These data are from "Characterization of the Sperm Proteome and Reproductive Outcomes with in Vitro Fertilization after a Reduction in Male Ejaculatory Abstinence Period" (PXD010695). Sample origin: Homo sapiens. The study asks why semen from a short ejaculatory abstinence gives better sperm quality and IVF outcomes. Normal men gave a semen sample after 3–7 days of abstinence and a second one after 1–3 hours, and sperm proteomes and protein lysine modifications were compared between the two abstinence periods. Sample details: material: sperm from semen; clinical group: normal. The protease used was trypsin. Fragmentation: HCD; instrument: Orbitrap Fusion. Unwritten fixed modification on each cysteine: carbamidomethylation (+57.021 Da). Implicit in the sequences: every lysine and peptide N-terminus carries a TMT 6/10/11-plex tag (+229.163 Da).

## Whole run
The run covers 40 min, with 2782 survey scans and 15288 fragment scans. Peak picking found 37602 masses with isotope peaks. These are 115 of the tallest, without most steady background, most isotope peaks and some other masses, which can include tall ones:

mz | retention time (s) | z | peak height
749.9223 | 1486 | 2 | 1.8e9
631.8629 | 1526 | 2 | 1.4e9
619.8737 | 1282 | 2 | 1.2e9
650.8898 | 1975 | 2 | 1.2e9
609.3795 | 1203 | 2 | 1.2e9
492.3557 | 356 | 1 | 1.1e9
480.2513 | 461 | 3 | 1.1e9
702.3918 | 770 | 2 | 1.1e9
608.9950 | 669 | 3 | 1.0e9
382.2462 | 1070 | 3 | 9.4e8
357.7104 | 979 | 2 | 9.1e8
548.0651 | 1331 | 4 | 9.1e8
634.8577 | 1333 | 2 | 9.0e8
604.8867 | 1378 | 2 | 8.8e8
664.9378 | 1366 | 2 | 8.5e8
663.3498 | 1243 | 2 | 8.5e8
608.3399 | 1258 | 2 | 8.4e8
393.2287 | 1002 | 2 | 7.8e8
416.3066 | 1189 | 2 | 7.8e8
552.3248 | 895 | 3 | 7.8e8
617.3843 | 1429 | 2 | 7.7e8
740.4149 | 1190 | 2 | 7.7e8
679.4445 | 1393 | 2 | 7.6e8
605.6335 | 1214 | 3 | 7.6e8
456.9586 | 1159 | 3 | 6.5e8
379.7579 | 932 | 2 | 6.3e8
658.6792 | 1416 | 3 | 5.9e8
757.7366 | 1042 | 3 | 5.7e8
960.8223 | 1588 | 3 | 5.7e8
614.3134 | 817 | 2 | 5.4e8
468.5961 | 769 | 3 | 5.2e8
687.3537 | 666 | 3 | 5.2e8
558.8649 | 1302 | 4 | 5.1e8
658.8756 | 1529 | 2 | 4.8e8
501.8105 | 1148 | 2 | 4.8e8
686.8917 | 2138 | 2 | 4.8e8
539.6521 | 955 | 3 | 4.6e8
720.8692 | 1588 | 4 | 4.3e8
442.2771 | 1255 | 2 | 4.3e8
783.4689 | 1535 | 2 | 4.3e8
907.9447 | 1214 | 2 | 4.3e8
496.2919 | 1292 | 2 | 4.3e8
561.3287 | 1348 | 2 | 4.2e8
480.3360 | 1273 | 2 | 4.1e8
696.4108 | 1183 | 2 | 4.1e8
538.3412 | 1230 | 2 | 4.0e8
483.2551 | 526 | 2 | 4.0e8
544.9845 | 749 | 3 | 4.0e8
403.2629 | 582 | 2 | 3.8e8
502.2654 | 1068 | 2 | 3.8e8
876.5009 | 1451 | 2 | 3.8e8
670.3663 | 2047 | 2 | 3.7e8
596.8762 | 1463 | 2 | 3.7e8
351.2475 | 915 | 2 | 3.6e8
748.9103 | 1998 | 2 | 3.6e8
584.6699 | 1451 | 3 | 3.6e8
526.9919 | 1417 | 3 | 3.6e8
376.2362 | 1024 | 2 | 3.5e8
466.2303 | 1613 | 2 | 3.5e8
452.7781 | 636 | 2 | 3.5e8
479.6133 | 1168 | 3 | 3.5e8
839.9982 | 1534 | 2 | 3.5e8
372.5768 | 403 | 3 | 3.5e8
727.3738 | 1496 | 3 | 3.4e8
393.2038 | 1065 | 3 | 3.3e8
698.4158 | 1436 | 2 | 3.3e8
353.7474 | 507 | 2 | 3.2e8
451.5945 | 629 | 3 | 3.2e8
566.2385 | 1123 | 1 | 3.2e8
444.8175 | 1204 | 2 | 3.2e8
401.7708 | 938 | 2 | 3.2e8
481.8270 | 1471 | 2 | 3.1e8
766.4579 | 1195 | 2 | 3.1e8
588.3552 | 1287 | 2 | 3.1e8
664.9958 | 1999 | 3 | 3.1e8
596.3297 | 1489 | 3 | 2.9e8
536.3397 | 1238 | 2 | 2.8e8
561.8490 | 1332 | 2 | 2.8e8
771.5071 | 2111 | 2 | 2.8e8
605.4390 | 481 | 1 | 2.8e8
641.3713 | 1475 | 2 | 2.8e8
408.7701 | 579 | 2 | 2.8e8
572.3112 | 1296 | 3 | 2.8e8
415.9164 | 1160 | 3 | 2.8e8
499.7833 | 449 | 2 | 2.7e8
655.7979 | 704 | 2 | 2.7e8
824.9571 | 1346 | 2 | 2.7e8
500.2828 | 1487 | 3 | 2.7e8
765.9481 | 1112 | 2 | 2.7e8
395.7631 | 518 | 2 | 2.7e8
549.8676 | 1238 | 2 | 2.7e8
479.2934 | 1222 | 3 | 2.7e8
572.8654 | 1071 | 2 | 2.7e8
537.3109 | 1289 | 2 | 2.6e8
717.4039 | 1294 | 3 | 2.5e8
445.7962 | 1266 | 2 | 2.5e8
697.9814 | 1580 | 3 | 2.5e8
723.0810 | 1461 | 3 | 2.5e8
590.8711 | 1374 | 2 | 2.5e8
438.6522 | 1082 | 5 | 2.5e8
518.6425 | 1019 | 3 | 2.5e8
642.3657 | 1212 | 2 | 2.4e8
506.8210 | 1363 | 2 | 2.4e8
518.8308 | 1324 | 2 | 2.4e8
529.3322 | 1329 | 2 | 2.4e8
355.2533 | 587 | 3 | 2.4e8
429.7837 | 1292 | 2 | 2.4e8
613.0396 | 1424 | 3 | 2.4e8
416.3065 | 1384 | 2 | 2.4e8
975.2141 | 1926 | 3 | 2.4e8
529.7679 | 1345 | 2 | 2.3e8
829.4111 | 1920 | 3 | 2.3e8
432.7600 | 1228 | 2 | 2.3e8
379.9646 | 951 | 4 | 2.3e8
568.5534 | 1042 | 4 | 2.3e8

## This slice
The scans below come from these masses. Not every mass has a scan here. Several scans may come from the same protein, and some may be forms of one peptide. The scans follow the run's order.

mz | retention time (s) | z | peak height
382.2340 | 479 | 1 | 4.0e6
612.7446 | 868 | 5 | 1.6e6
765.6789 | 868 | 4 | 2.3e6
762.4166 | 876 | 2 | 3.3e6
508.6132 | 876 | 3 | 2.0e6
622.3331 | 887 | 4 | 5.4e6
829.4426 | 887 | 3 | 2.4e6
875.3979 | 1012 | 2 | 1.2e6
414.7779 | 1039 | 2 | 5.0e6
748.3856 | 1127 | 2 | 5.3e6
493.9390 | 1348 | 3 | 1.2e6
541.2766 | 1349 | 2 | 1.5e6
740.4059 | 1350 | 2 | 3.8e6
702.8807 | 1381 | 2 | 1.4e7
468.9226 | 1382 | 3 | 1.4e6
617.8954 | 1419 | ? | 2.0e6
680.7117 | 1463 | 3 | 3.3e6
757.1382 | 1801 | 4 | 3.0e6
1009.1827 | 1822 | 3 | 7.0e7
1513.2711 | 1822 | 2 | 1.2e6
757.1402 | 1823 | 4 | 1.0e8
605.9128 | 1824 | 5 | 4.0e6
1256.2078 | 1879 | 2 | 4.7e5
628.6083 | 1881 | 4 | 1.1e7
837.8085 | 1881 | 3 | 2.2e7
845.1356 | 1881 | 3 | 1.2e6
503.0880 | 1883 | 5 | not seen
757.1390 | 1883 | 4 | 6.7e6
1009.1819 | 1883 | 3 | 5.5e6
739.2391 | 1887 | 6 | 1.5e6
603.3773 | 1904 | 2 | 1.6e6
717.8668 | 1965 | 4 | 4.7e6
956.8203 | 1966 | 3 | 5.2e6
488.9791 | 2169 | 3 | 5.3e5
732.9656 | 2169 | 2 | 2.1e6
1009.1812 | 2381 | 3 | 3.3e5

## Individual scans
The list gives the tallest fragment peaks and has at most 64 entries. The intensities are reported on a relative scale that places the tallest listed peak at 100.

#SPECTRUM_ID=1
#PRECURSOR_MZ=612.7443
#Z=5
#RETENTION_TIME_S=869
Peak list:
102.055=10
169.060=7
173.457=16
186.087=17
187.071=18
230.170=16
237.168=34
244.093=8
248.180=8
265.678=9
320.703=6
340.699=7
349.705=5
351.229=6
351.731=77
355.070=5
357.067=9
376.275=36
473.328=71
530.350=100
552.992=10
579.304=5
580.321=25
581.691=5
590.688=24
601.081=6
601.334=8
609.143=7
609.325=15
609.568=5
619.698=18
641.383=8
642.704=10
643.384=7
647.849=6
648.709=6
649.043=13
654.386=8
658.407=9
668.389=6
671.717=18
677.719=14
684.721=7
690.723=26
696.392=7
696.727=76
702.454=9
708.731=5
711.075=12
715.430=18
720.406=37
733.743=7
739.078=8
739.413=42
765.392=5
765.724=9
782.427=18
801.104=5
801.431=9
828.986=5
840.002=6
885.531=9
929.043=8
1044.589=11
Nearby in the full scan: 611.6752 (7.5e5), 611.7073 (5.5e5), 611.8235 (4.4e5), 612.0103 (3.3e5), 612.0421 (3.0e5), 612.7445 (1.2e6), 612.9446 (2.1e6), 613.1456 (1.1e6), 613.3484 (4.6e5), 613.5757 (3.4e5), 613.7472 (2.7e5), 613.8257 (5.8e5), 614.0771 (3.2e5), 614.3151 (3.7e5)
ID: KDPSKNQGGGLSSSGAGEGQGPK
Match confidence: near certain, 99%
Source protein: Bifunctional glutamate/proline--tRNA ligase (EPRS1, P07814)
Fragment ions: y3 (530.350), b2^2 (351.731), b15^3 (696.727), y2 (473.328), b17^3 (739.413), b16^3 (720.406), y1 (376.275), y2^2 (237.168), b11^3 (590.688), internal-GE (187.071), b18^3 (782.427), y5 (715.430), b12^3 (619.698), internal-QG (186.087), tag ion (230.170), b14^3 (677.719), b13^3 iso1 (649.043), b15^2 (1044.589), b10^3 (552.992), E immonium (102.055), y4 (658.407), b2 (702.454), y3^2 (265.678), b11^2 (885.531), b19^3 (801.431), internal-GEG (244.093), y4-NH3 (641.383), b12^2 (929.043), internal-GE-H2O (169.060), prec-H2O^5 (609.143), b13^3 (648.709), y5-NH3^2 (349.705), b10^2 (828.986)

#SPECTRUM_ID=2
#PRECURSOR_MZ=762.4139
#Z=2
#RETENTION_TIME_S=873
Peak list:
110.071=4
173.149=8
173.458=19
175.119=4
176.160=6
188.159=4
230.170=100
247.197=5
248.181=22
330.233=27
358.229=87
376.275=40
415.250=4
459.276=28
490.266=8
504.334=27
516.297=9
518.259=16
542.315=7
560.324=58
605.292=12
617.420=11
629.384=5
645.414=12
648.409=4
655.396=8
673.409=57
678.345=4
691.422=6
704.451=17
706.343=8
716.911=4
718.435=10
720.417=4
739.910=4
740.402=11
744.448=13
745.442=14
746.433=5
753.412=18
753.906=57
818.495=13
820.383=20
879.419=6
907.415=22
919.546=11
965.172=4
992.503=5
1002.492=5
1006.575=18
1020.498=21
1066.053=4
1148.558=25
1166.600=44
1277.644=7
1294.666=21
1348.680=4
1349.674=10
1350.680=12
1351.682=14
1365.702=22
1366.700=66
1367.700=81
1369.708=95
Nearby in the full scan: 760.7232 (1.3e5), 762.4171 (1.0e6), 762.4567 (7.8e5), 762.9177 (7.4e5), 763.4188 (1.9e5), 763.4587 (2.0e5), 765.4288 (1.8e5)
ID: QCSTNSLQK
Match confidence: near certain, 99%
Source protein: A-kinase anchor protein 4 (AKAP4, Q5JQC9)
Fragment ions: tag ion (230.170), b1 (358.229), prec-NH3^2 (753.906), y8 (1166.600), y1 (376.275), y2 (504.334), a1 (330.233), b8 (1148.558), b6 (907.415), b7 (1020.498), b5 (820.383), prec-H2O^2 (753.412), y7 (1006.575), y4 (704.451), b2 (518.259), y5 (818.495), b3 (605.292), y3 (617.420), y6 (919.546), b4 (706.343), a2 (490.266), a6 (879.419), b7-H2O (1002.492), a7 (992.503), a4 (678.345)

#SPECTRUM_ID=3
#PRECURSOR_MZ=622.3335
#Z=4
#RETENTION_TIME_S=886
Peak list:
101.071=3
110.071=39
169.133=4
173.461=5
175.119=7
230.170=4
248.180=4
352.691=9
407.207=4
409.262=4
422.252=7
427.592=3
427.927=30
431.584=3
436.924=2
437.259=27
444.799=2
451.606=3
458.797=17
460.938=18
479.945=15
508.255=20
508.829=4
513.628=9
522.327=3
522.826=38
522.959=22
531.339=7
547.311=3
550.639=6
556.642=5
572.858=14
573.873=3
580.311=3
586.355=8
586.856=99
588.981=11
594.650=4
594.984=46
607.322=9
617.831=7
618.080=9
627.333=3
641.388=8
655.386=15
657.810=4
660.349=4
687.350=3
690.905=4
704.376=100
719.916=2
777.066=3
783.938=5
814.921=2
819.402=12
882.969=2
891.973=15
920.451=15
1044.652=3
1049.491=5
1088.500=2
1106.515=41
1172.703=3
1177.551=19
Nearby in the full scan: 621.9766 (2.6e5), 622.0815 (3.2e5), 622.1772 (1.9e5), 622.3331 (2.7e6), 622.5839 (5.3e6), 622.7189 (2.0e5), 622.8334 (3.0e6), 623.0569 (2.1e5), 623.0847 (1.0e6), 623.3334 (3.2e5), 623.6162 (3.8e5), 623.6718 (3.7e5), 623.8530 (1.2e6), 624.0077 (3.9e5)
ID: EKTVQQHAGETDPVTTMR
Match confidence: near certain, 98%
Source protein: Hydroxyacylglutathione hydrolase, mitochondrial (HAGH, Q16775)
Fragment ions: y6 (704.376), b6^2 (586.856), b12^3 (594.984), y10 (1106.515), H immonium (110.071), b5^2 (522.826), b7^3 (437.259), b10^3 (522.959), y4 (508.255), y11 (1177.551), b8^3 (460.938), b4^2 (458.797), b12^2 (891.973), y8 (920.451), b9^3 (479.945), b7^2 (655.386), y7 (819.402), y6^2 (352.691), y5 (607.322), prec-NH3^4 (618.080), prec-H2O^4 (617.831), y1 (175.119), b11^3 (556.642), y9 (1049.491), b10^2 (783.938), b8^2 (690.905), b3^2 (409.262), tag ion (230.170), y12^2 (657.810), y3 (407.207), b5 (1044.652), Q immonium (101.071), b6 (1172.703), y6-NH3 (687.350), b13^3 (627.333), y10-H2O (1088.500), b12-H2O^2 (882.969)

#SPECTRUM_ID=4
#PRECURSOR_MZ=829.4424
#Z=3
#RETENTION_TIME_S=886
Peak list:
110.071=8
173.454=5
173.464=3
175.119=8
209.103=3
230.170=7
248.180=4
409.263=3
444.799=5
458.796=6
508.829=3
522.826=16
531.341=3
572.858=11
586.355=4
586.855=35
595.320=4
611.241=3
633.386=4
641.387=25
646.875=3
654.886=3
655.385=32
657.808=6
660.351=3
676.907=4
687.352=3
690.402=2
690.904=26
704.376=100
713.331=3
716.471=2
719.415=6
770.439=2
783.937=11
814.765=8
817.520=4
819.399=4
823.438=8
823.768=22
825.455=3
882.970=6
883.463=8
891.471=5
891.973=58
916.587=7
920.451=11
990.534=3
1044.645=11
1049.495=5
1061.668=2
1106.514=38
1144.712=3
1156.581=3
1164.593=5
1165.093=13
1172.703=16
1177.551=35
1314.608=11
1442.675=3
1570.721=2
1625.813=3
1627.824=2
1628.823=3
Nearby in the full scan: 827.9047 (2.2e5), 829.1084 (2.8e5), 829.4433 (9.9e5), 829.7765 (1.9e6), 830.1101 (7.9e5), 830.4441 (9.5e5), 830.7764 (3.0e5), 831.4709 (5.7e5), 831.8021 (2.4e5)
Same neutral mass as scan 3, in a different charge state and at about the same time. The peaks in common include that scan's y1, y6, y7, y8, y9, y10, y11 and y12^2.
ID: EKTVQQHAGETDPVTTMR
Match confidence: near certain, 98%
Source protein: Hydroxyacylglutathione hydrolase, mitochondrial (HAGH, Q16775)
Fragment ions: y6 (704.376), b12^2 (891.973), y10 (1106.514), b6^2 (586.855), y11 (1177.551), b7^2 (655.385), b8^2 (690.904), prec-NH3^3 (823.768), b5^2 (522.826), b6 (1172.703), y12 (1314.608), b10^2 (783.937), y8 (920.451), b5 (1044.645), prec-H2O^3 (823.438), H immonium (110.071), y1 (175.119), b12-NH3^2 (883.463), b4 (916.587), tag ion (230.170), b12-H2O^2 (882.970), b4^2 (458.796), y12^2 (657.808), b9^2 (719.415), y9 (1049.495), y7 (819.399), b3 (817.520), y6-NH3 (687.352), b3^2 (409.263), a6 (1144.712), b7-NH3^2 (646.875), y13-NH3^2 (713.331), y13 (1442.675), internal-HA (209.103), b11-H2O^2 (825.455), b2 (716.471), y14 (1570.721)

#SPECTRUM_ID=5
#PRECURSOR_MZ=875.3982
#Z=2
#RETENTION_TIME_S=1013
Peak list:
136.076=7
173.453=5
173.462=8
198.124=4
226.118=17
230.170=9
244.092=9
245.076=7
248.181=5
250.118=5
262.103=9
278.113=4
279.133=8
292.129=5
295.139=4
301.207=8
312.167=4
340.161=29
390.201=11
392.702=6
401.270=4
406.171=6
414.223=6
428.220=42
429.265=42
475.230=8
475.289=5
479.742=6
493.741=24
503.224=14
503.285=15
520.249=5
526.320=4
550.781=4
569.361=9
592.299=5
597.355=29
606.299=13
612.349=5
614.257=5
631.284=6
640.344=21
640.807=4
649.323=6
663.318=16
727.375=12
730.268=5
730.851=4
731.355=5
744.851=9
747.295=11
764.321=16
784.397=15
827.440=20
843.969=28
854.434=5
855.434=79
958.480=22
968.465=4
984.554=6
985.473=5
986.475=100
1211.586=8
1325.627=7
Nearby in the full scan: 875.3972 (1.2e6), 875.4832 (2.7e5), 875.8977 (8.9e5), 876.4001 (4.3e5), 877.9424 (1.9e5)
ID: CIHSGAMPQNYQD
Match confidence: near certain, 99%
Source protein: A-kinase anchor protein 4 (AKAP4, Q5JQC9)
Fragment ions: b7 (986.475), b6 (855.434), b6^2 (428.220), internal-PQN (340.161), b7^2 (493.741), a7 (958.480), b3 (640.344), a6 (827.440), internal-PQ (226.118), b10^2 (663.318), y6 (764.321), b2 (503.285), b5 (784.397), internal-PQNY (503.224), b9^2 (606.299), b4 (727.375), y6-NH3 (747.295), b1 (390.201), tag ion (230.170), b11^2 (744.851), y2-H2O (244.092), y2 (262.103), b9 (1211.586), b10 (1325.627), y2-NH3 (245.076), Y immonium (136.076), internal-QNY (406.171), internal-PQNYQ (631.284), a3 (612.349), internal-YQ (292.129), a2 (475.289), internal-NY-CO (250.118), internal-PQ-CO (198.124), internal-NY (278.113), b7-H2O (968.465)

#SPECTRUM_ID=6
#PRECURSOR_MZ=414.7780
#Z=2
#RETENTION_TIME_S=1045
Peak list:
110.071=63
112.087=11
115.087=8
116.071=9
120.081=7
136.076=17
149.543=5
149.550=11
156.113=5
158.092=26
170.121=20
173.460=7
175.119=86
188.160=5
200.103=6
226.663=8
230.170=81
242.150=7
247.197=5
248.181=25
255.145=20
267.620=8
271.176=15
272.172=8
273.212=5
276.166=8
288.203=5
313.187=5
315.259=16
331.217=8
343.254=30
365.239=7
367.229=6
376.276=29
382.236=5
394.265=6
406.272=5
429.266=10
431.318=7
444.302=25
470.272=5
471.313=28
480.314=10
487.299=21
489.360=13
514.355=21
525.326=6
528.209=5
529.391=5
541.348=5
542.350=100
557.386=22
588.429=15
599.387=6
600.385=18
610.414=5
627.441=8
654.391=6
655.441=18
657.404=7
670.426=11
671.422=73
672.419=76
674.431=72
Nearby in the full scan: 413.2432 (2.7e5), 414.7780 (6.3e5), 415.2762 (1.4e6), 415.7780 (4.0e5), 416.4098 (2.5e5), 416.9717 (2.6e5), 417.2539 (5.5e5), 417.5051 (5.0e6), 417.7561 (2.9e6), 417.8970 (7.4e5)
ID: unidentified

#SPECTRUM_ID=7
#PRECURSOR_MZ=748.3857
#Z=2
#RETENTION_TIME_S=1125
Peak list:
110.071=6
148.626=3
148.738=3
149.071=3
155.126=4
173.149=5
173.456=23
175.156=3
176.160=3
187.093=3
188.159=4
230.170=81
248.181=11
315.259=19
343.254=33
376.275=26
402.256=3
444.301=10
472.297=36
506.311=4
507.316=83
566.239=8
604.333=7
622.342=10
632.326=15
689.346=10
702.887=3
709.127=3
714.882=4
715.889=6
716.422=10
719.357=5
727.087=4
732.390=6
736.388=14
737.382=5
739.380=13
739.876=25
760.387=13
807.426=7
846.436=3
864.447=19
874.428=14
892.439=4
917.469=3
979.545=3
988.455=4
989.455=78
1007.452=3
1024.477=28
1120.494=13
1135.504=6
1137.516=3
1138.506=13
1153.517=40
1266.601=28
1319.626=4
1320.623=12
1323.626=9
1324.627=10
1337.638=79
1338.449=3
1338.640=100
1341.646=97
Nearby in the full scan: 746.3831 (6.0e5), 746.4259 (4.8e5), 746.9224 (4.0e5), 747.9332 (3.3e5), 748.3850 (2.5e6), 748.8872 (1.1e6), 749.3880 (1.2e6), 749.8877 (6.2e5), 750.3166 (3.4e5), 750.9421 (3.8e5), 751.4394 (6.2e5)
ID: LECGANDMK
Match confidence: near certain, 99%
Source protein: Uromodulin (UMOD, P07911)
Fragment ions: y2 (507.316), tag ion (230.170), b7 (989.455), y8 (1153.517), b2 (472.297), b1 (343.254), y7 (1024.477), y1 (376.275), prec-NH3^2 (739.876), y6 (864.447), a1 (315.259), b3 (632.326), y4 (736.388), b6 (874.428), prec-H2O^2 (739.380), b5 (760.387), b8 (1120.494), y3 (622.342), b4 (689.346), a2 (444.301), y5 (807.426), a3 (604.333), a5 (732.390), y8-H2O (1135.504), y4-NH3 (719.357), y6-H2O (846.436), y7-NH3 (1007.452)

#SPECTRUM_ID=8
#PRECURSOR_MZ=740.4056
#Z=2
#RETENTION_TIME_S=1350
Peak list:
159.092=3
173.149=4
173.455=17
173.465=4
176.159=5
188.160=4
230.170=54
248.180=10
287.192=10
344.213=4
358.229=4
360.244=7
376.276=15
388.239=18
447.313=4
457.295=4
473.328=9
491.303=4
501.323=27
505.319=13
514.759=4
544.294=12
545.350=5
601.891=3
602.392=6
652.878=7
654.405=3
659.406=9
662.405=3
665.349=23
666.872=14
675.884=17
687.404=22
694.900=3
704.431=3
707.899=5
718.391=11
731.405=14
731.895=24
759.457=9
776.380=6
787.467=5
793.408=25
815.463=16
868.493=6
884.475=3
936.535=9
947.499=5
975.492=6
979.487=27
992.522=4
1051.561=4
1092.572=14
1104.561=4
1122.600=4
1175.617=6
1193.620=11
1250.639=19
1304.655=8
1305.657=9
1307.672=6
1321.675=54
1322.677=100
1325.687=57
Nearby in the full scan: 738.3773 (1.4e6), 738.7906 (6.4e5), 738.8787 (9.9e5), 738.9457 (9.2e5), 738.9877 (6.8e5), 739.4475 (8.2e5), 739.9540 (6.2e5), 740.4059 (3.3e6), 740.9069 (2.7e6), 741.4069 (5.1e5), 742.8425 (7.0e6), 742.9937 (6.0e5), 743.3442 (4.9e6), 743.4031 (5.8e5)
ID: GTLWQCKE
Match confidence: near certain, 99%
Source protein: tRNA (guanine(6)-N(2))-methyltransferase THUMP3 (THUMPD3, Q9BV44)
Fragment ions: tag ion (230.170), y5 (979.487), b3 (501.323), y4 (793.408), prec-NH3^2 (731.895), y3 (665.349), b4 (687.404), b2 (388.239), b5 (815.463), prec-H2O^2 (731.405), b7^2 (666.872), y6 (1092.572), y2 (505.319), y7 (1193.620), b1 (287.192), a3 (473.328), a4 (659.406), a2 (360.244), b6 (975.492), y4-NH3 (776.380), y7-H2O (1175.617), a6 (947.499), a5 (787.467), W immonium (159.092)

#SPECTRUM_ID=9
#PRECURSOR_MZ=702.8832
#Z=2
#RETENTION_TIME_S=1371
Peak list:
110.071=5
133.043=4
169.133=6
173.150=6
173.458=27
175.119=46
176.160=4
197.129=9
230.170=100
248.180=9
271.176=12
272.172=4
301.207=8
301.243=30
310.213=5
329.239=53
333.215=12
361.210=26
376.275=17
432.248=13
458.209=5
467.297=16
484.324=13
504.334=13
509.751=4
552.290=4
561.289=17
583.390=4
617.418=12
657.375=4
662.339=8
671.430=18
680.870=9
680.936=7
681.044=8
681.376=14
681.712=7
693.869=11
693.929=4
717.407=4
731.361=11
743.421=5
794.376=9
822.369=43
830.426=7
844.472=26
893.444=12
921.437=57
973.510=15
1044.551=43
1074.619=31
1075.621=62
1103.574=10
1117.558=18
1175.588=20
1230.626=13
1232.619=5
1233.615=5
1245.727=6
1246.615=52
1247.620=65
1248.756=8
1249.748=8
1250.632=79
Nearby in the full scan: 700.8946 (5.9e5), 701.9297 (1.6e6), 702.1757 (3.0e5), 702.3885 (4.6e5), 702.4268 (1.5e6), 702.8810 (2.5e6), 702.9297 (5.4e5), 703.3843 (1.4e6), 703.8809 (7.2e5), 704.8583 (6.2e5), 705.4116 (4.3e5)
ID: MAETCVPVLR
Match confidence: near certain, 99%
Source protein: Uromodulin (UMOD, P07911)
Fragment ions: tag ion (230.170), b6 (921.437), y1 (175.119), b5 (822.369), y9 (1044.551), y7 (844.472), b1 (361.210), b8 (1117.558), b3 (561.289), y4-NH3 (467.297), y8 (973.510), y4 (484.324), b2 (432.248), a6 (893.444), a1 (333.215), y2-NH3 (271.176), prec-H2O^2 (693.869), a5 (794.376), b4 (662.339), y6 (743.421), internal-TCVP (458.209), internal-PVL (310.213), C(cam) immonium (133.043), y5 (583.390)

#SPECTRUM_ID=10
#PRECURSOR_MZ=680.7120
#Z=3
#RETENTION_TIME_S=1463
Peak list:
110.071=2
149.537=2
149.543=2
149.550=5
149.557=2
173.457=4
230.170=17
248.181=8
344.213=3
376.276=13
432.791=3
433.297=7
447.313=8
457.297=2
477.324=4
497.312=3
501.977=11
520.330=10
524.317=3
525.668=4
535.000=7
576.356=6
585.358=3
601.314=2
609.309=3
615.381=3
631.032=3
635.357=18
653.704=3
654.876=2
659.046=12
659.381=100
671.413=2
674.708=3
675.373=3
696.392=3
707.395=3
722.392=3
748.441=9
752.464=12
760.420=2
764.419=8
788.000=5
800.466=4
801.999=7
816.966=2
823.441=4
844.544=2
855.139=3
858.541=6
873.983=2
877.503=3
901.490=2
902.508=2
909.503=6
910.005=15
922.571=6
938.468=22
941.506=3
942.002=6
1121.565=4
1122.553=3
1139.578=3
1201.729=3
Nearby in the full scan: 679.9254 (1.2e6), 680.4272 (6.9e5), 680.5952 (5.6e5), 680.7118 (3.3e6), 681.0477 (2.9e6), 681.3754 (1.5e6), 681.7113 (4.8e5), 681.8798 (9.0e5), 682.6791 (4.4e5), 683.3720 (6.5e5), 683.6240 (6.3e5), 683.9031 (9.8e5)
ID: NLQM(+15.99)WEEMKK
Match confidence: very likely, 90%
Source protein: Bifunctional glutamate/proline--tRNA ligase (EPRS1, P07814)
Fragment ions: prec-CH4SO^3 (659.381), tag ion (230.170), y1 (376.276), b1 (344.213), b3 (585.358), y3^2 (432.791), prec-H2O^3 (674.708), y4^2 (497.312), b2 (457.297), y6^2 (654.876)

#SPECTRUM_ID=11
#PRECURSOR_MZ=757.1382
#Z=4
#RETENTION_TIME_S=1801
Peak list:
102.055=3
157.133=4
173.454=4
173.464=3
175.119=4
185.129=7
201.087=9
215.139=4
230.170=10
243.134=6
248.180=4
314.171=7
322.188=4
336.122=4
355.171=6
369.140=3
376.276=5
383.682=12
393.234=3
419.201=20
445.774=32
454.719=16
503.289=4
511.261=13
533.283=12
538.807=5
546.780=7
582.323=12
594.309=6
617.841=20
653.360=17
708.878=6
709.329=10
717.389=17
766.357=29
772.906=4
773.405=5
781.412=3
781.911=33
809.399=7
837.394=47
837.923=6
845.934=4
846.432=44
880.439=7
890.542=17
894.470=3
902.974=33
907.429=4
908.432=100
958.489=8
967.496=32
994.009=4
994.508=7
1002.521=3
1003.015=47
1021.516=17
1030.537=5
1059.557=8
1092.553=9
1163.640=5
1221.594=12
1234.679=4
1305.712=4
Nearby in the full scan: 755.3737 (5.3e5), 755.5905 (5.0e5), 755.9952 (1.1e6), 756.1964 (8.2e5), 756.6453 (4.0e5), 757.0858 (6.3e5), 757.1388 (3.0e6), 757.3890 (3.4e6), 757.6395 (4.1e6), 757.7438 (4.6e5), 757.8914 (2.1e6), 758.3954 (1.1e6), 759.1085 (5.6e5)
ID: YSNDGAALAELEEQAASAN(+0.98)KPNFR
Match confidence: near certain, 99%
Source protein: A-kinase anchor protein 4 (AKAP4, Q5JQC9)
Fragment ions: b7 (908.432), b6 (837.394), y16^2 (1003.015), y13^2 (846.432), y12^2 (781.911), y14^2 (902.974), y5^2 (445.774), y15^2 (967.496), b5 (766.357), y9^2 (617.841), y3-NH3 (419.201), y11^2 (717.389), b8 (1021.516), y10^2 (653.360), y5 (890.542), y8^2 (582.323), b10 (1221.594), y4 (533.283), b4 (709.329), tag ion (230.170), internal-AE (201.087), b9 (1092.553), y17^2 (1059.557), y15-H2O^2 (958.489), a7 (880.439), internal-AL (185.129), a6 (809.399), y16-NH3^2 (994.508), internal-LAE (314.171), y13-NH3^2 (837.923), internal-EL (243.134), b3 (594.309), y11-NH3^2 (708.878), y12-NH3^2 (773.405), y8 (1163.640), y7^2 (538.807), y12-H2O^2 (772.906), internal-AL-CO (157.133), y1 (175.119), internal-EL-CO (215.139), y9 (1234.679), y10 (1305.712), y16-H2O^2 (994.009), y2 (322.188), y6^2 (503.289), b1 (393.234), E immonium (102.055)

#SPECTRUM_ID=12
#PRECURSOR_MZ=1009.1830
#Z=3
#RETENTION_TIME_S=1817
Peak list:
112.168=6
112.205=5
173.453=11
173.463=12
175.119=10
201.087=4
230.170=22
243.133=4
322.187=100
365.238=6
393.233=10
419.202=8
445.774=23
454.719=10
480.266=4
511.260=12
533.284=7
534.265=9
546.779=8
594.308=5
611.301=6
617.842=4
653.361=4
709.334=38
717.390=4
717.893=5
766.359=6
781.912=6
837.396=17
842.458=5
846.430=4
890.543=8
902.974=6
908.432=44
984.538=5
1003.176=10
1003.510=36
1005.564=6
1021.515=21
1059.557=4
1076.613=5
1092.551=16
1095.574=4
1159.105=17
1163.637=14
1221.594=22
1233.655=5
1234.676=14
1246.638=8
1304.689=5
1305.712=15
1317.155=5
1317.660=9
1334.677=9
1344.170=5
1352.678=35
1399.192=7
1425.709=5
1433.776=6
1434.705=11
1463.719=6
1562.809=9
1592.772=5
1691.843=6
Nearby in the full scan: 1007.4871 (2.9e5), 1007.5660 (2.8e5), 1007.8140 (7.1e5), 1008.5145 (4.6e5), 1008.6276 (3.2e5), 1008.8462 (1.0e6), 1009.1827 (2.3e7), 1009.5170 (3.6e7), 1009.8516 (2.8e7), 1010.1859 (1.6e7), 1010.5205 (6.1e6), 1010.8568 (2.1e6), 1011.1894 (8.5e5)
The same neutral mass as scan 11, at another charge and at about the same time. Shared peaks include that scan's y9^2, y10, y10^2, y11^2, y12^2, y13^2, y14^2 and y17^2.
ID: YSNDGAALAELEEQAASAN(+0.98)KPNFR
Match confidence: likely, 70%
Alternative assignments: YSNDGAALAELEEQAASANKPN(+0.98)FR, long shot, 25%
Source protein: A-kinase anchor protein 4 (AKAP4, Q5JQC9)
Fragment ions under the best match: y2 (322.187), b7 (908.432), b4 (709.334), prec-NH3^3 (1003.510), b22^2 (1352.678), y5^2 (445.774), b10 (1221.594), tag ion (230.170), b8 (1021.515), b6 (837.396), y20^2 (1159.105), b9 (1092.551), y10 (1305.712), y8 (1163.637), y9 (1234.676), prec-H2O^3 (1003.176), b1 (393.233), y1 (175.119), b11 (1334.677), y12 (1562.809), b11-NH3 (1317.660), y3-NH3 (419.202), y5 (890.543), y4 (533.284), y12^2 (781.912), b12 (1463.719), y11 (1433.776), a1 (365.238), y6 (1005.564), y13 (1691.843), b5 (766.359), y14^2 (902.974), y7 (1076.613), b3 (594.308), y23^2 (1317.155), y11^2 iso1 (717.893), b13 (1592.772), b22-NH3^2 (1344.170), y17^2 (1059.557), b2 (480.266), y13^2 (846.430), y11^2 (717.390), y9^2 (617.842), internal-AE (201.087), y10^2 (653.361), internal-EL (243.133)

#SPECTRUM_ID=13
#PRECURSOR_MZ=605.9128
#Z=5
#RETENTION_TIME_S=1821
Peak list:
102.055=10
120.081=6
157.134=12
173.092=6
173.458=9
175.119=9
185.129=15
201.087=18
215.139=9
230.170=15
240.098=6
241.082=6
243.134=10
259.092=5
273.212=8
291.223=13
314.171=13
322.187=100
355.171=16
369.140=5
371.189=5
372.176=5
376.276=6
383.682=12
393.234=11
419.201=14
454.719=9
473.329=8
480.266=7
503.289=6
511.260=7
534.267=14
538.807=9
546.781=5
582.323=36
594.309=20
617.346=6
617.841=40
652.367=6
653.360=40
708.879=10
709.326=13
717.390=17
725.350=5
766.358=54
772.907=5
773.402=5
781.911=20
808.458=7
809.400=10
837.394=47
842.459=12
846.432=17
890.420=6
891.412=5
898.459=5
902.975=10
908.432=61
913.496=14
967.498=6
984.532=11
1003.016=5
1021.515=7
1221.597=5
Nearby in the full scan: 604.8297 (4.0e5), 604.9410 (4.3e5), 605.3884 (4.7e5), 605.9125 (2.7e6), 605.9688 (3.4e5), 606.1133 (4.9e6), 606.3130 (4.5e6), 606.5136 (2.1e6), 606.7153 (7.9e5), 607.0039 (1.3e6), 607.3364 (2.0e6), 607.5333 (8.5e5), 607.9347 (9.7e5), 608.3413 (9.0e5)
The same neutral mass as scan 11, in a different charge state and at about the same time. A modification may sit on another residue here, which would move the fragments between the two sites. Recurring here: scan 11's y9^2, y10^2, y11^2, y12^2, y13^2, y14^2, y15^2 and y16^2.
ID: YSNDGAALAELEEQAASANKPN(+0.98)FR
Match confidence: near certain, 98%
Source protein: A-kinase anchor protein 4 (AKAP4, Q5JQC9)
Fragment ions: y2 (322.187), b7 (908.432), b5 (766.358), b6 (837.394), y10^2 (653.360), y9^2 (617.841), y8^2 (582.323), y12^2 (781.911), b3 (594.309), internal-AE (201.087), y11^2 (717.390), y13^2 (846.432), internal-AL (185.129), tag ion (230.170), y4 (534.267), y3-H2O (419.201), internal-LAE (314.171), internal-AL-CO (157.134), b1 (393.234), a6 (809.400), y14^2 (902.975), internal-EL (243.134), E immonium (102.055), y11-NH3^2 (708.879), y7^2 (538.807), internal-EL-CO (215.139), y1 (175.119), b8 (1021.515), b2 (480.266), y6^2 (503.289), internal-AE-CO (173.092), y15^2 (967.498), F immonium (120.081), b7-H2O (890.420), internal-EE-H2O (241.082), y16^2 (1003.016), y12-NH3^2 (773.402), b10 (1221.597), y12-H2O^2 (772.907), internal-ELE (372.176), internal-EE (259.092), b7-NH3 (891.412)

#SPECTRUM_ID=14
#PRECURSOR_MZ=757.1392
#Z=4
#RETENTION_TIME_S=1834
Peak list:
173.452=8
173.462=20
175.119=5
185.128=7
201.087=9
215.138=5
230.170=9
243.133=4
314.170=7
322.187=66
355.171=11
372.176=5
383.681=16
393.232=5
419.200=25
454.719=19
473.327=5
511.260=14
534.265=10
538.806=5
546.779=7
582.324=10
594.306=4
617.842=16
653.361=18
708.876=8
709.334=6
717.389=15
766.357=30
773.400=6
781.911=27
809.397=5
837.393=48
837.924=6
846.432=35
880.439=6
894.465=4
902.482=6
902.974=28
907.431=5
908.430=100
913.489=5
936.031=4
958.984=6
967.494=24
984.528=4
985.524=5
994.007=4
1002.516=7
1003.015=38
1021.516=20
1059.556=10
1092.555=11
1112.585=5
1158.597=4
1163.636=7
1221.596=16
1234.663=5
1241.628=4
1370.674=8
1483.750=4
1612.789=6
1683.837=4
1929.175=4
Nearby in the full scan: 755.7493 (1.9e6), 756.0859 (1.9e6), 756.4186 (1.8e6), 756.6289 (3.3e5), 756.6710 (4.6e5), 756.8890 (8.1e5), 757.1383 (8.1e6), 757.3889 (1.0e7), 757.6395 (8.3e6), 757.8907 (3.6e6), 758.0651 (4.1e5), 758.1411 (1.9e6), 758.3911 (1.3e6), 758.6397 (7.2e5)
The same neutral mass as scan 13, in a different charge state and at about the same time. Shared peaks include scan 13's y9^2, y10^2, y11^2, y12^2, y13^2, y14^2, y15^2 and y16^2.
ID: YSNDGAALAELEEQAASANKPN(+0.98)FR
Match confidence: near certain, 99%
Source protein: A-kinase anchor protein 4 (AKAP4, Q5JQC9)
Fragment ions: b7 (908.430), y2 (322.187), b6 (837.393), y16^2 (1003.015), y13^2 (846.432), b5 (766.357), y14^2 (902.974), y12^2 (781.911), y3-H2O (419.200), y15^2 (967.494), b8 (1021.516), y10^2 (653.361), y9^2 (617.842), b10 (1221.596), y11^2 (717.389), b9 (1092.555), y17^2 (1059.556), y4 (534.265), y8^2 (582.324), tag ion (230.170), internal-AE (201.087), y11-NH3^2 (708.876), internal-AL (185.128), internal-LAE (314.170), y8 (1163.636), y15-NH3^2 (958.984), b4 (709.334), a7 (880.439), y12-NH3^2 (773.400), y13-NH3^2 (837.924), internal-ELE (372.176), y1 (175.119), y7^2 (538.806), b1 (393.232), y9 (1234.663), internal-EL-CO (215.138), a6 (809.397), b3 (594.306), internal-EL (243.133), y14-NH3^2 (894.465), y16-H2O^2 (994.007)

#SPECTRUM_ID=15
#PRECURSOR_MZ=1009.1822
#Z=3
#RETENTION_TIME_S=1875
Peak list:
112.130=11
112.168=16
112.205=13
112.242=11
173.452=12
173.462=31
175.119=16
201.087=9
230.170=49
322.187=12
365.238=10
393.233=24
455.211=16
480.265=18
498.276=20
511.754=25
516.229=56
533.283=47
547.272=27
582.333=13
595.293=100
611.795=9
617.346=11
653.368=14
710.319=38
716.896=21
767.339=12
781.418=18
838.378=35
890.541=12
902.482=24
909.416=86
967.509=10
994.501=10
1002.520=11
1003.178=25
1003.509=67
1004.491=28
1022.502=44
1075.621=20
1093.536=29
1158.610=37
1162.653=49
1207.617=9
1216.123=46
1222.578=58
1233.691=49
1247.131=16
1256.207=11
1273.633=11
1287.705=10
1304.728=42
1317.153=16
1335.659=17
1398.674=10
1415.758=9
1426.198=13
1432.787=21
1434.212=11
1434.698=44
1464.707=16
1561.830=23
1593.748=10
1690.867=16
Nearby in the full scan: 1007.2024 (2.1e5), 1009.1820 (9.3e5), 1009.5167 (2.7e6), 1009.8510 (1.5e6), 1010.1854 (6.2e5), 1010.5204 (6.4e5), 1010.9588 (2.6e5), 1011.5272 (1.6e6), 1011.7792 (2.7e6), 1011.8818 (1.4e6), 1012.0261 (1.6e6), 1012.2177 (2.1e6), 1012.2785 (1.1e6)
Same neutral mass as scan 11, in a different charge state. A modification may sit on another residue here, which would move the fragments between the two sites. The peaks in common include that scan's b1, y1, y2, y4 and y5.
ID: YSN(+0.98)DGAALAELEEQAASANKPNFR
Match confidence: near certain, 99%
Source protein: A-kinase anchor protein 4 (AKAP4, Q5JQC9)
Fragment ions: b3 (595.293), b7 (909.416), prec-NH3^3 (1003.509), b10 (1222.578), tag ion (230.170), y8 (1162.653), y9 (1233.691), y4 (533.283), y21^2 (1216.123), b8 (1022.502), y10 (1304.728), b4 (710.319), y20^2 (1158.610), b6 (838.378), b9 (1093.536), b8-H2O (1004.491), prec-H2O^3 (1003.178), y14^2 (902.482), b1 (393.233), y12 (1561.830), y11 (1432.787), y11^2 (716.896), y7 (1075.621), y12^2 (781.418), b2 (480.265), b11 (1335.659), y23^2 (1317.153), y1 (175.119), b20^2 (1247.131), b12 (1464.707), y13 (1690.867), b23^2 (1426.198), y5 (890.541), b5 (767.339), y2 (322.187), y16^2 (1002.520), y22^2 (1273.633), y9^2 (617.346), b13 (1593.748), a8 (994.501), y10-NH3 (1287.705), a1 (365.238), y11-NH3 (1415.758), y21-NH3^2 (1207.617), internal-AE (201.087)

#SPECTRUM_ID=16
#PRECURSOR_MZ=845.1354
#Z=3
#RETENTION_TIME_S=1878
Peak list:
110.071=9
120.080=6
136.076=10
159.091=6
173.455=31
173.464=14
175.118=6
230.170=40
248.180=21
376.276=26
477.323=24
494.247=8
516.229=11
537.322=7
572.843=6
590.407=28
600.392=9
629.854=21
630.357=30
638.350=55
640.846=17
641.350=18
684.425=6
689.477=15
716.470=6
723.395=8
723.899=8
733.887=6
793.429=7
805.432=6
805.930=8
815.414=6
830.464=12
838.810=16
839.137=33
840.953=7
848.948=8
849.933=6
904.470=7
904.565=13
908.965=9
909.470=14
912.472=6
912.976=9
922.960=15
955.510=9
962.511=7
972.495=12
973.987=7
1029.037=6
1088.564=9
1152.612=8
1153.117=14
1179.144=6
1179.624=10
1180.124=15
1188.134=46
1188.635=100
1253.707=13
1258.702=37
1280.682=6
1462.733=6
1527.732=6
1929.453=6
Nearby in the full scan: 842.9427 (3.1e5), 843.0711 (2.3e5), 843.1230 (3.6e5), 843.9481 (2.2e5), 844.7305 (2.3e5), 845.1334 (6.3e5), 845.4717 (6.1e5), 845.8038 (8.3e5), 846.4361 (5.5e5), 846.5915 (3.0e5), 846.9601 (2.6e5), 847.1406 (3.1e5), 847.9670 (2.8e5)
ID: KEENLADWYSQVITK, carrying a sodium ion in place of a proton (+21.982 Da) at an undetermined site
Match confidence: very likely, 90%
Source protein: Bifunctional glutamate/proline--tRNA ligase (EPRS1, P07814)
Fragment ions: tag ion (230.170), prec-H2O^3 (839.137), y3 (590.407), y1 (376.276), y2 (477.323), b7^2 iso1 (641.350), b7^2 (640.846), y4 (689.477), b11^2 (922.960), y13^2 (909.470), y8 (1253.707), y6 (904.565), b12^2 (972.495), Y immonium (136.076), y14^2 (973.987), b13^2 (1029.037), b2 (716.470), b10-H2O^2 (849.933), b9^2 (815.414), b7 (1280.682), b8^2 (733.887), W immonium (159.091)

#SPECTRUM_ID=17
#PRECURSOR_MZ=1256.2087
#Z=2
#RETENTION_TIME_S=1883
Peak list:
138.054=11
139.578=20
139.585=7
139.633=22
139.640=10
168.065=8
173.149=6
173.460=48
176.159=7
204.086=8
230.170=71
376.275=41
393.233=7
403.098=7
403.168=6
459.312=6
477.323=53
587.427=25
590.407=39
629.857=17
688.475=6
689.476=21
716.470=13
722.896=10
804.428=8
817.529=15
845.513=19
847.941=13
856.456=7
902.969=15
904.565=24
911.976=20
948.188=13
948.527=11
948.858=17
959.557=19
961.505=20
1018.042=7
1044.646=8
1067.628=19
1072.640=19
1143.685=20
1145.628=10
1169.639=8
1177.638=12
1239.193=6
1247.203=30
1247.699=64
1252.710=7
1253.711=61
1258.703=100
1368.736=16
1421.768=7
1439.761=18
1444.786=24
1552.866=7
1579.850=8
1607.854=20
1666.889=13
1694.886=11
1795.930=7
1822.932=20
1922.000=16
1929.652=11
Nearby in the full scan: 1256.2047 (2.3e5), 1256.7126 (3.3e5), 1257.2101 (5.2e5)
Compared with scan 16, the neutral mass is about 21.98 Da lighter. The peaks in common include that scan's b2, y1, y2, y3, y4, y6 and y8. Shifted by that mass, divided by the ion's charge: scan 16's b7 to 1258.703, b7^2 to 629.857, b8^2 to 722.896, b9^2 to 804.428, b11^2 to 911.976.
ID: KEENLADWYSQVITK
Match confidence: near certain, 99%
Source protein: Bifunctional glutamate/proline--tRNA ligase (EPRS1, P07814)
Fragment ions: b7 (1258.703), tag ion (230.170), prec-NH3^2 (1247.699), y8 (1253.711), y2 (477.323), y1 (376.275), y3 (590.407), prec-H2O^2 (1247.203), b1 (587.427), y6 (904.565), b8 (1444.786), y4 (689.476), b6 (1143.685), b11^2 (911.976), b9 (1607.854), b11 (1822.932), b12^2 (961.505), b3 (845.513), b4 (959.557), y7 (1067.628), b5 (1072.640), y10 (1439.761), b7^2 (629.857), y9 (1368.736), b12 (1922.000), y5 (817.529), b11-H2O^2 (902.969), b2 (716.470), y12 (1666.889), b10^2 (847.941), b10 (1694.886), b8^2 (722.896), a9 (1579.850), a5 (1044.646), b9^2 (804.428), y13 (1795.930), b13^2 (1018.042), y11 (1552.866), y10-H2O (1421.768), a2 (688.475), y2-H2O (459.312)

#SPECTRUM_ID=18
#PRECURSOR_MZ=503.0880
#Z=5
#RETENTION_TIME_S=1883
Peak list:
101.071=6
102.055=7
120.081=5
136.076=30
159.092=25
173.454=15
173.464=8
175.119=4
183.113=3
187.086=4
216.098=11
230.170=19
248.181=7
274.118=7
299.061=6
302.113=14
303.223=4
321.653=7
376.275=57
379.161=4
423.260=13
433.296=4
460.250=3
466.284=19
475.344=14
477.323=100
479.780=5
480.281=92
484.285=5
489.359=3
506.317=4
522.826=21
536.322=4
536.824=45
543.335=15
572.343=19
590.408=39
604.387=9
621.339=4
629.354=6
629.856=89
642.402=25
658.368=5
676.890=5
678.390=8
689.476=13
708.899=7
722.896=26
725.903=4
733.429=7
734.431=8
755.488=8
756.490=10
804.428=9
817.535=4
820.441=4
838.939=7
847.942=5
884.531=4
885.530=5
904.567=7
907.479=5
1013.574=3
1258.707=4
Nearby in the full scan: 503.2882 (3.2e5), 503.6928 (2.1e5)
Same neutral mass as scan 17, in a different charge state and at about the same time. Shared peaks include that scan's b9^2, b10^2, y1, y2, y3, y4, y5 and y6.
ID: KEENLADWYSQVITK
Match confidence: near certain, 99%
Source protein: Bifunctional glutamate/proline--tRNA ligase (EPRS1, P07814)
Fragment ions: y2 (477.323), b4^2 (480.281), b7^2 (629.856), y1 (376.275), b5^2 (536.824), y3 (590.408), Y immonium (136.076), b8^2 (722.896), W immonium (159.092), tag ion (230.170), b6^2 (572.343), internal-DW (302.113), b3^2 (423.260), y4 (689.476), internal-SQ (216.098), b9^2 (804.428), b10-H2O^2 (838.939), internal-DW-CO (274.118), y6 (904.567), E immonium (102.055), Q immonium (101.071), b10^2 (847.942), internal-YSQ (379.161), b7 (1258.707), y5 (817.535), b7-NH3^2 (621.339)

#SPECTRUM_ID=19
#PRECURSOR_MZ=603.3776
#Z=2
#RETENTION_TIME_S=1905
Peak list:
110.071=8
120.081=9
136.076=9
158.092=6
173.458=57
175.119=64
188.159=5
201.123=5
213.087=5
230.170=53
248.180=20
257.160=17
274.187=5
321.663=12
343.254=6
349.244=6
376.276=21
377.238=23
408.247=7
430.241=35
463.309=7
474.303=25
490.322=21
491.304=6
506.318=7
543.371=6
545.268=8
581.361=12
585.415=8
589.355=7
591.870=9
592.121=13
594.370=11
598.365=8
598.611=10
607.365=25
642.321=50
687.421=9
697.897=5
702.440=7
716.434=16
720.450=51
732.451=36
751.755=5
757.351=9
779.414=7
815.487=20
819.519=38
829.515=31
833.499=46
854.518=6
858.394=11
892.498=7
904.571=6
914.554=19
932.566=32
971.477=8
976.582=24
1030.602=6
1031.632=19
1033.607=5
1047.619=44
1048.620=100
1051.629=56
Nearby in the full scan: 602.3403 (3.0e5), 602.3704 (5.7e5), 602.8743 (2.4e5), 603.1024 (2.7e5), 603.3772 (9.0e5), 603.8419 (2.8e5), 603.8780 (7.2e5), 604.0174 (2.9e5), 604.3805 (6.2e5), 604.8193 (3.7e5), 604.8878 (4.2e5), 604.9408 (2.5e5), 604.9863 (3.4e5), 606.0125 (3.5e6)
ID: FLLETVVR
Match confidence: near certain, 99%
Source protein: Rab GTPase-activating protein 1-like (RABGAP1L, Q5R372)
Fragment ions: y1 (175.119), tag ion (230.170), b5 (833.499), b4 (732.451), b6 (932.566), y7 (829.515), y4 (474.303), b1 (377.238), b2 (490.322), b5-H2O (815.487), b7 (1031.632), b6-H2O (914.554), y2-NH3 (257.160), y6 (716.434), prec-H2O^2 (594.370), F immonium (120.081), a1 (349.244), a6 (904.571), y1-NH3 (158.092), y2 (274.187)

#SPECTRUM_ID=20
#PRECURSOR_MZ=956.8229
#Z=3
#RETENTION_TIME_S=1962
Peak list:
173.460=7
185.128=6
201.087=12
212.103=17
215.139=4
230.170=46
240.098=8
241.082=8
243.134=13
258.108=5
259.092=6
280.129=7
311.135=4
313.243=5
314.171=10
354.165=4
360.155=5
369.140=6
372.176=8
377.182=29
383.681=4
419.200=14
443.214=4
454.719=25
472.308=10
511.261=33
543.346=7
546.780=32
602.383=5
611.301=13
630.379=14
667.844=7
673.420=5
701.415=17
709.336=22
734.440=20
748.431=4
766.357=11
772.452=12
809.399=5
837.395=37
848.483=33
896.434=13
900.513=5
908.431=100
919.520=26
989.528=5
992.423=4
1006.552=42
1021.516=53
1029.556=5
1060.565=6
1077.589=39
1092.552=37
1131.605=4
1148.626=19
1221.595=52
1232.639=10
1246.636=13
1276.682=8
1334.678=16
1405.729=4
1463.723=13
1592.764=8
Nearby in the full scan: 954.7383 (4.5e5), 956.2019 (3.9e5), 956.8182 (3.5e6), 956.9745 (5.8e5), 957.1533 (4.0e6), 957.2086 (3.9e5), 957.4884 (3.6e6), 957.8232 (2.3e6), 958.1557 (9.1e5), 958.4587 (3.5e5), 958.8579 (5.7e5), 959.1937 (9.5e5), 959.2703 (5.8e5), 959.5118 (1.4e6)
Relative to scan 11, this peptide measures about 157.08 Da lighter. The peaks in common include scan 11's b4, b5, b6, b7, b8, b9 and b10. Moved by the same mass: scan 11's y8 to 1006.552 (y7 here), y9 to 1077.589 (y8 here), y10 to 1148.626 (y9 here).
ID: YSNDGAALAELEEQAASANKPNF
Match confidence: near certain, 99%
Source protein: A-kinase anchor protein 4 (AKAP4, Q5JQC9)
Fragment ions: b7 (908.431), b8 (1021.516), b10 (1221.595), tag ion (230.170), y7 (1006.552), y8 (1077.589), b9 (1092.552), b6 (837.395), y5 (848.483), y3 (377.182), y6 (919.520), b4 (709.336), y4 (734.440), y9 (1148.626), internal-PN (212.103), b11 (1334.678), internal-SANK (630.379), b12 (1463.723), b20^2 (1246.636), internal-EL (243.134), internal-AE (201.087), b5 (766.357), internal-LAE (314.171), internal-NK (472.308), internal-EE-H2O (241.082), y10 (1276.682), b13 (1592.764), internal-EQ-H2O (240.098), internal-ELE (372.176), y2 (280.129), internal-ANK (543.346), internal-EE (259.092), y8-NH3 (1060.565), internal-AL (185.128), a6 (809.399), internal-EQ (258.108), y3-NH3 (360.155), y7-NH3 (989.528), internal-EL-CO (215.139), y9-NH3 (1131.605), y11 (1405.729), internal-AELE (443.214), internal-ELE-H2O (354.165)

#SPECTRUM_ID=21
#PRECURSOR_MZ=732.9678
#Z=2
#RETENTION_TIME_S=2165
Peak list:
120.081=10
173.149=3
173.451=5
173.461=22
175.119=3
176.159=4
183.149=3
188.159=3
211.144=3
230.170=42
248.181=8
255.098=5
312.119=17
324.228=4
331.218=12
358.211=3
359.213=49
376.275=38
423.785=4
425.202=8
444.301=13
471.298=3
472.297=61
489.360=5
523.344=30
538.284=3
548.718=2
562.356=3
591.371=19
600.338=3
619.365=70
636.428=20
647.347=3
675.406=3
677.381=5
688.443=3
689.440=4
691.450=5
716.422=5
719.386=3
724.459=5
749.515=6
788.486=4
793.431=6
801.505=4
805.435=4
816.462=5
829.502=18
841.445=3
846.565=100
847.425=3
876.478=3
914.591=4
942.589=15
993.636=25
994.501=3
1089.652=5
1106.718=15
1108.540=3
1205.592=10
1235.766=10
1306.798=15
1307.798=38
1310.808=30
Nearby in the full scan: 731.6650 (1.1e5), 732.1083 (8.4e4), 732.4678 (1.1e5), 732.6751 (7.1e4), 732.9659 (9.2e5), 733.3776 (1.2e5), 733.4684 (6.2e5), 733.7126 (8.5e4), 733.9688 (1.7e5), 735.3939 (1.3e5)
ID: ELFPLLFK
Match confidence: near certain, 99%
Source protein: Leucine-rich repeat-containing protein 14 (LRRC14, Q15048)
Fragment ions: y5 (846.565), b3 (619.365), b2 (472.297), b1 (359.213), tag ion (230.170), y1 (376.275), y2 (523.344), y6 (993.636), y3 (636.428), a3 (591.371), b5 (829.502), b6 (942.589), y7 (1106.718), a2 (444.301), a1 (331.218), F immonium (120.081), y4 (749.515), b7 (1089.652), b4 (716.422), a6 (914.591), internal-PLL (324.228), y5^2 (423.785), a5 (801.505), internal-LFPL (471.298), internal-PL-CO (183.149), internal-PL (211.144), internal-LFP (358.211)

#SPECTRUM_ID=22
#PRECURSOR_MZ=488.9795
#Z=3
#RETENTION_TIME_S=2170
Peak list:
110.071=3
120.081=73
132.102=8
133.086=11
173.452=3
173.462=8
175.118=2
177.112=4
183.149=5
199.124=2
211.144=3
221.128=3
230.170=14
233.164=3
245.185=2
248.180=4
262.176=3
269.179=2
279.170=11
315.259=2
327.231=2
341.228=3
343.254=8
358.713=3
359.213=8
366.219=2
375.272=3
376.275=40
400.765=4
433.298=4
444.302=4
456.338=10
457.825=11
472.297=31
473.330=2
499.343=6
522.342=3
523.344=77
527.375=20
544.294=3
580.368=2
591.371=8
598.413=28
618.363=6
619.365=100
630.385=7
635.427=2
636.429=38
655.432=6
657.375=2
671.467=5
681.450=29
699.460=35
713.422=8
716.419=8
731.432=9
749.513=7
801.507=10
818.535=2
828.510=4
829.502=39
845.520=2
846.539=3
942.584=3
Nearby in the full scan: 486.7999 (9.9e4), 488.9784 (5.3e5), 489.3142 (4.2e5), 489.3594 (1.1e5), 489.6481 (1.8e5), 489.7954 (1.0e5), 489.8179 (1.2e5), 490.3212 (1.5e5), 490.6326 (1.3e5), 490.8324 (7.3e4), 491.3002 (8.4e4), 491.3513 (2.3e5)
Same neutral mass as scan 21, at another charge and at about the same time. The peaks in common include scan 21's b3, b4, b5, b6, y1, y2, y3 and y4.
ID: ELFPLLFK
Match confidence: near certain, 99%
Source protein: Leucine-rich repeat-containing protein 14 (LRRC14, Q15048)
Fragment ions: b3 (619.365), y2 (523.344), F immonium (120.081), y1 (376.275), b5 (829.502), y3 (636.429), b2 (472.297), tag ion (230.170), a5 (801.507), b1 (359.213), b4 (716.419), a3 (591.371), y4 (749.513), internal-PL-CO (183.149), a2 (444.302), b6 (942.584), internal-PL (211.144), y2^2 (262.176)

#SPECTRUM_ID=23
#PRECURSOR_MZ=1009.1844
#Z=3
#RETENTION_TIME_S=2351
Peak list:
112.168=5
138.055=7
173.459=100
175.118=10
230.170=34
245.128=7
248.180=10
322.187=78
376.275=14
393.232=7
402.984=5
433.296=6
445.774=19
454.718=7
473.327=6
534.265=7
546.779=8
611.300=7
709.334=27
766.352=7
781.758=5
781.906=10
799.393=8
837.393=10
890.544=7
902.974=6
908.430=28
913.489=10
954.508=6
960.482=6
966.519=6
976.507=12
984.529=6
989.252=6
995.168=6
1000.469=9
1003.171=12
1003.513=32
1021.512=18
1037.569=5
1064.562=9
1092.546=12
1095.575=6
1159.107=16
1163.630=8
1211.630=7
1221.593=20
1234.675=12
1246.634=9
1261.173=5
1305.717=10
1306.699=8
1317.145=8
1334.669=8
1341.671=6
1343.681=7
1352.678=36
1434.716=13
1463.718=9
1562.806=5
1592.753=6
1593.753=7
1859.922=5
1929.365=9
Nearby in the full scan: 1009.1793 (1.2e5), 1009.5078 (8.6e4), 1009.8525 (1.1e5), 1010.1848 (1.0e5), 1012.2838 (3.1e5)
Same neutral mass as scan 14, at another charge, but 9 min later. Recurring here: that scan's b10, y1, y2, y4, y8, y9, y12^2 and y14^2.
ID: YSNDGAALAELEEQAASANKPN(+0.98)FR
Match confidence: very likely, 95%
Source protein: A-kinase anchor protein 4 (AKAP4, Q5JQC9)
Fragment ions: y2 (322.187), b22^2 (1352.678), tag ion (230.170), prec-NH3^3 (1003.513), b7 (908.430), b4 (709.334), b10 (1221.593), b8 (1021.512), y20^2 (1159.107), y9 (1234.675), b9 (1092.546), prec-H2O^3 (1003.171), y12^2 (781.906), y1 (175.118), y10 (1305.717), b6 (837.393), b12 (1463.718), b20^2 (1246.634), y23^2 (1317.145), y8 (1163.630), b11 (1334.669), y4 (534.265), b5 (766.352), b1 (393.232), b22-H2O^2 (1343.681), b13 iso1 (1593.753), b13 (1592.753), y14^2 (902.974), y12 (1562.806)

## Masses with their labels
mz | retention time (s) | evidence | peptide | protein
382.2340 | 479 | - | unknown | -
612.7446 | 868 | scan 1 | KDPSKNQGGGLSSSGAGEGQGPK | EPRS1
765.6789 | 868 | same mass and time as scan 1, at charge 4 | KDPSKNQGGGLSSSGAGEGQGPK | EPRS1
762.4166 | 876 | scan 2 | QCSTNSLQK | AKAP4
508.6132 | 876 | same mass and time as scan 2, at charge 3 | QCSTNSLQK | AKAP4
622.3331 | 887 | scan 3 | EKTVQQHAGETDPVTTMR | HAGH
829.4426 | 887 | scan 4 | EKTVQQHAGETDPVTTMR | HAGH
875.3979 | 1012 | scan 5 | CIHSGAMPQNYQD | AKAP4
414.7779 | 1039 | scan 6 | unknown | -
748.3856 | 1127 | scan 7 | LECGANDMK | UMOD
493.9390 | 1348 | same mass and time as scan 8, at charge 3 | GTLWQCKE | THUMPD3
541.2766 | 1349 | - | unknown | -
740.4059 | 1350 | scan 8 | GTLWQCKE | THUMPD3
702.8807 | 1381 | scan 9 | MAETCVPVLR | UMOD
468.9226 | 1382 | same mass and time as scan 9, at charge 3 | MAETCVPVLR | UMOD
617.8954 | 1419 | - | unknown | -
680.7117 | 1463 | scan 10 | NLQM(+15.99)WEEMKK | EPRS1
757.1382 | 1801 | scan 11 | YSNDGAALAELEEQAASAN(+0.98)KPNFR | AKAP4
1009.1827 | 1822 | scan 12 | YSNDGAALAELEEQAASAN(+0.98)KPNFR (site uncertain) | AKAP4
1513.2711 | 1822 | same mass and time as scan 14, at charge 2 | YSNDGAALAELEEQAASANKPN(+0.98)FR | AKAP4
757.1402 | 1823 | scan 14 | YSNDGAALAELEEQAASANKPN(+0.98)FR | AKAP4
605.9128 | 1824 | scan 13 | YSNDGAALAELEEQAASANKPN(+0.98)FR | AKAP4
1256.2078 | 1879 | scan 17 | KEENLADWYSQVITK | EPRS1
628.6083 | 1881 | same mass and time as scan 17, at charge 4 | KEENLADWYSQVITK | EPRS1
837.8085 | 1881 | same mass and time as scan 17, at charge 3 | KEENLADWYSQVITK | EPRS1
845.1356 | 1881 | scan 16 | KEENLADWYSQVITK with a sodium ion in place of a proton (+21.982 Da); the site is not settled | EPRS1
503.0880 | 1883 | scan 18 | KEENLADWYSQVITK | EPRS1
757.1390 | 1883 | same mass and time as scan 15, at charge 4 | YSN(+0.98)DGAALAELEEQAASANKPNFR | AKAP4
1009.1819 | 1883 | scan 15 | YSN(+0.98)DGAALAELEEQAASANKPNFR | AKAP4
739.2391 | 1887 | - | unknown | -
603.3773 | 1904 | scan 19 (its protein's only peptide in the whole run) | FLLETVVR | RABGAP1L (rests on one peptide)
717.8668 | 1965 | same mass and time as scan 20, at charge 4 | YSNDGAALAELEEQAASANKPNF | AKAP4
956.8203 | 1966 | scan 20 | YSNDGAALAELEEQAASANKPNF | AKAP4
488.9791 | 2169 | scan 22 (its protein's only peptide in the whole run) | ELFPLLFK | LRRC14 (rests on one peptide)
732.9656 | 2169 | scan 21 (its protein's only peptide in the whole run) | ELFPLLFK | LRRC14 (rests on one peptide)
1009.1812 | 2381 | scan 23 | YSNDGAALAELEEQAASANKPN(+0.98)FR | AKAP4

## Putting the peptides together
- Scans 1, 10, 16, 17 and 18: 3 peptides of Bifunctional glutamate/proline--tRNA ligase (EPRS1, P07814). These scans cover residues 319-328, 987-1009 and 1020-1034 of its 1512 residues.
- Scans 2, 5, 11, 12, 13, 14, 15, 20 and 23: 4 peptides of A-kinase anchor protein 4 (AKAP4, Q5JQC9). These scans cover residues 714-737, 741-753 and 764-772 of its 854 residues.
- Scans 7 and 9: 2 peptides of Uromodulin (UMOD, P07911). These scans cover residues 213-222 and 333-341 of its 640 residues.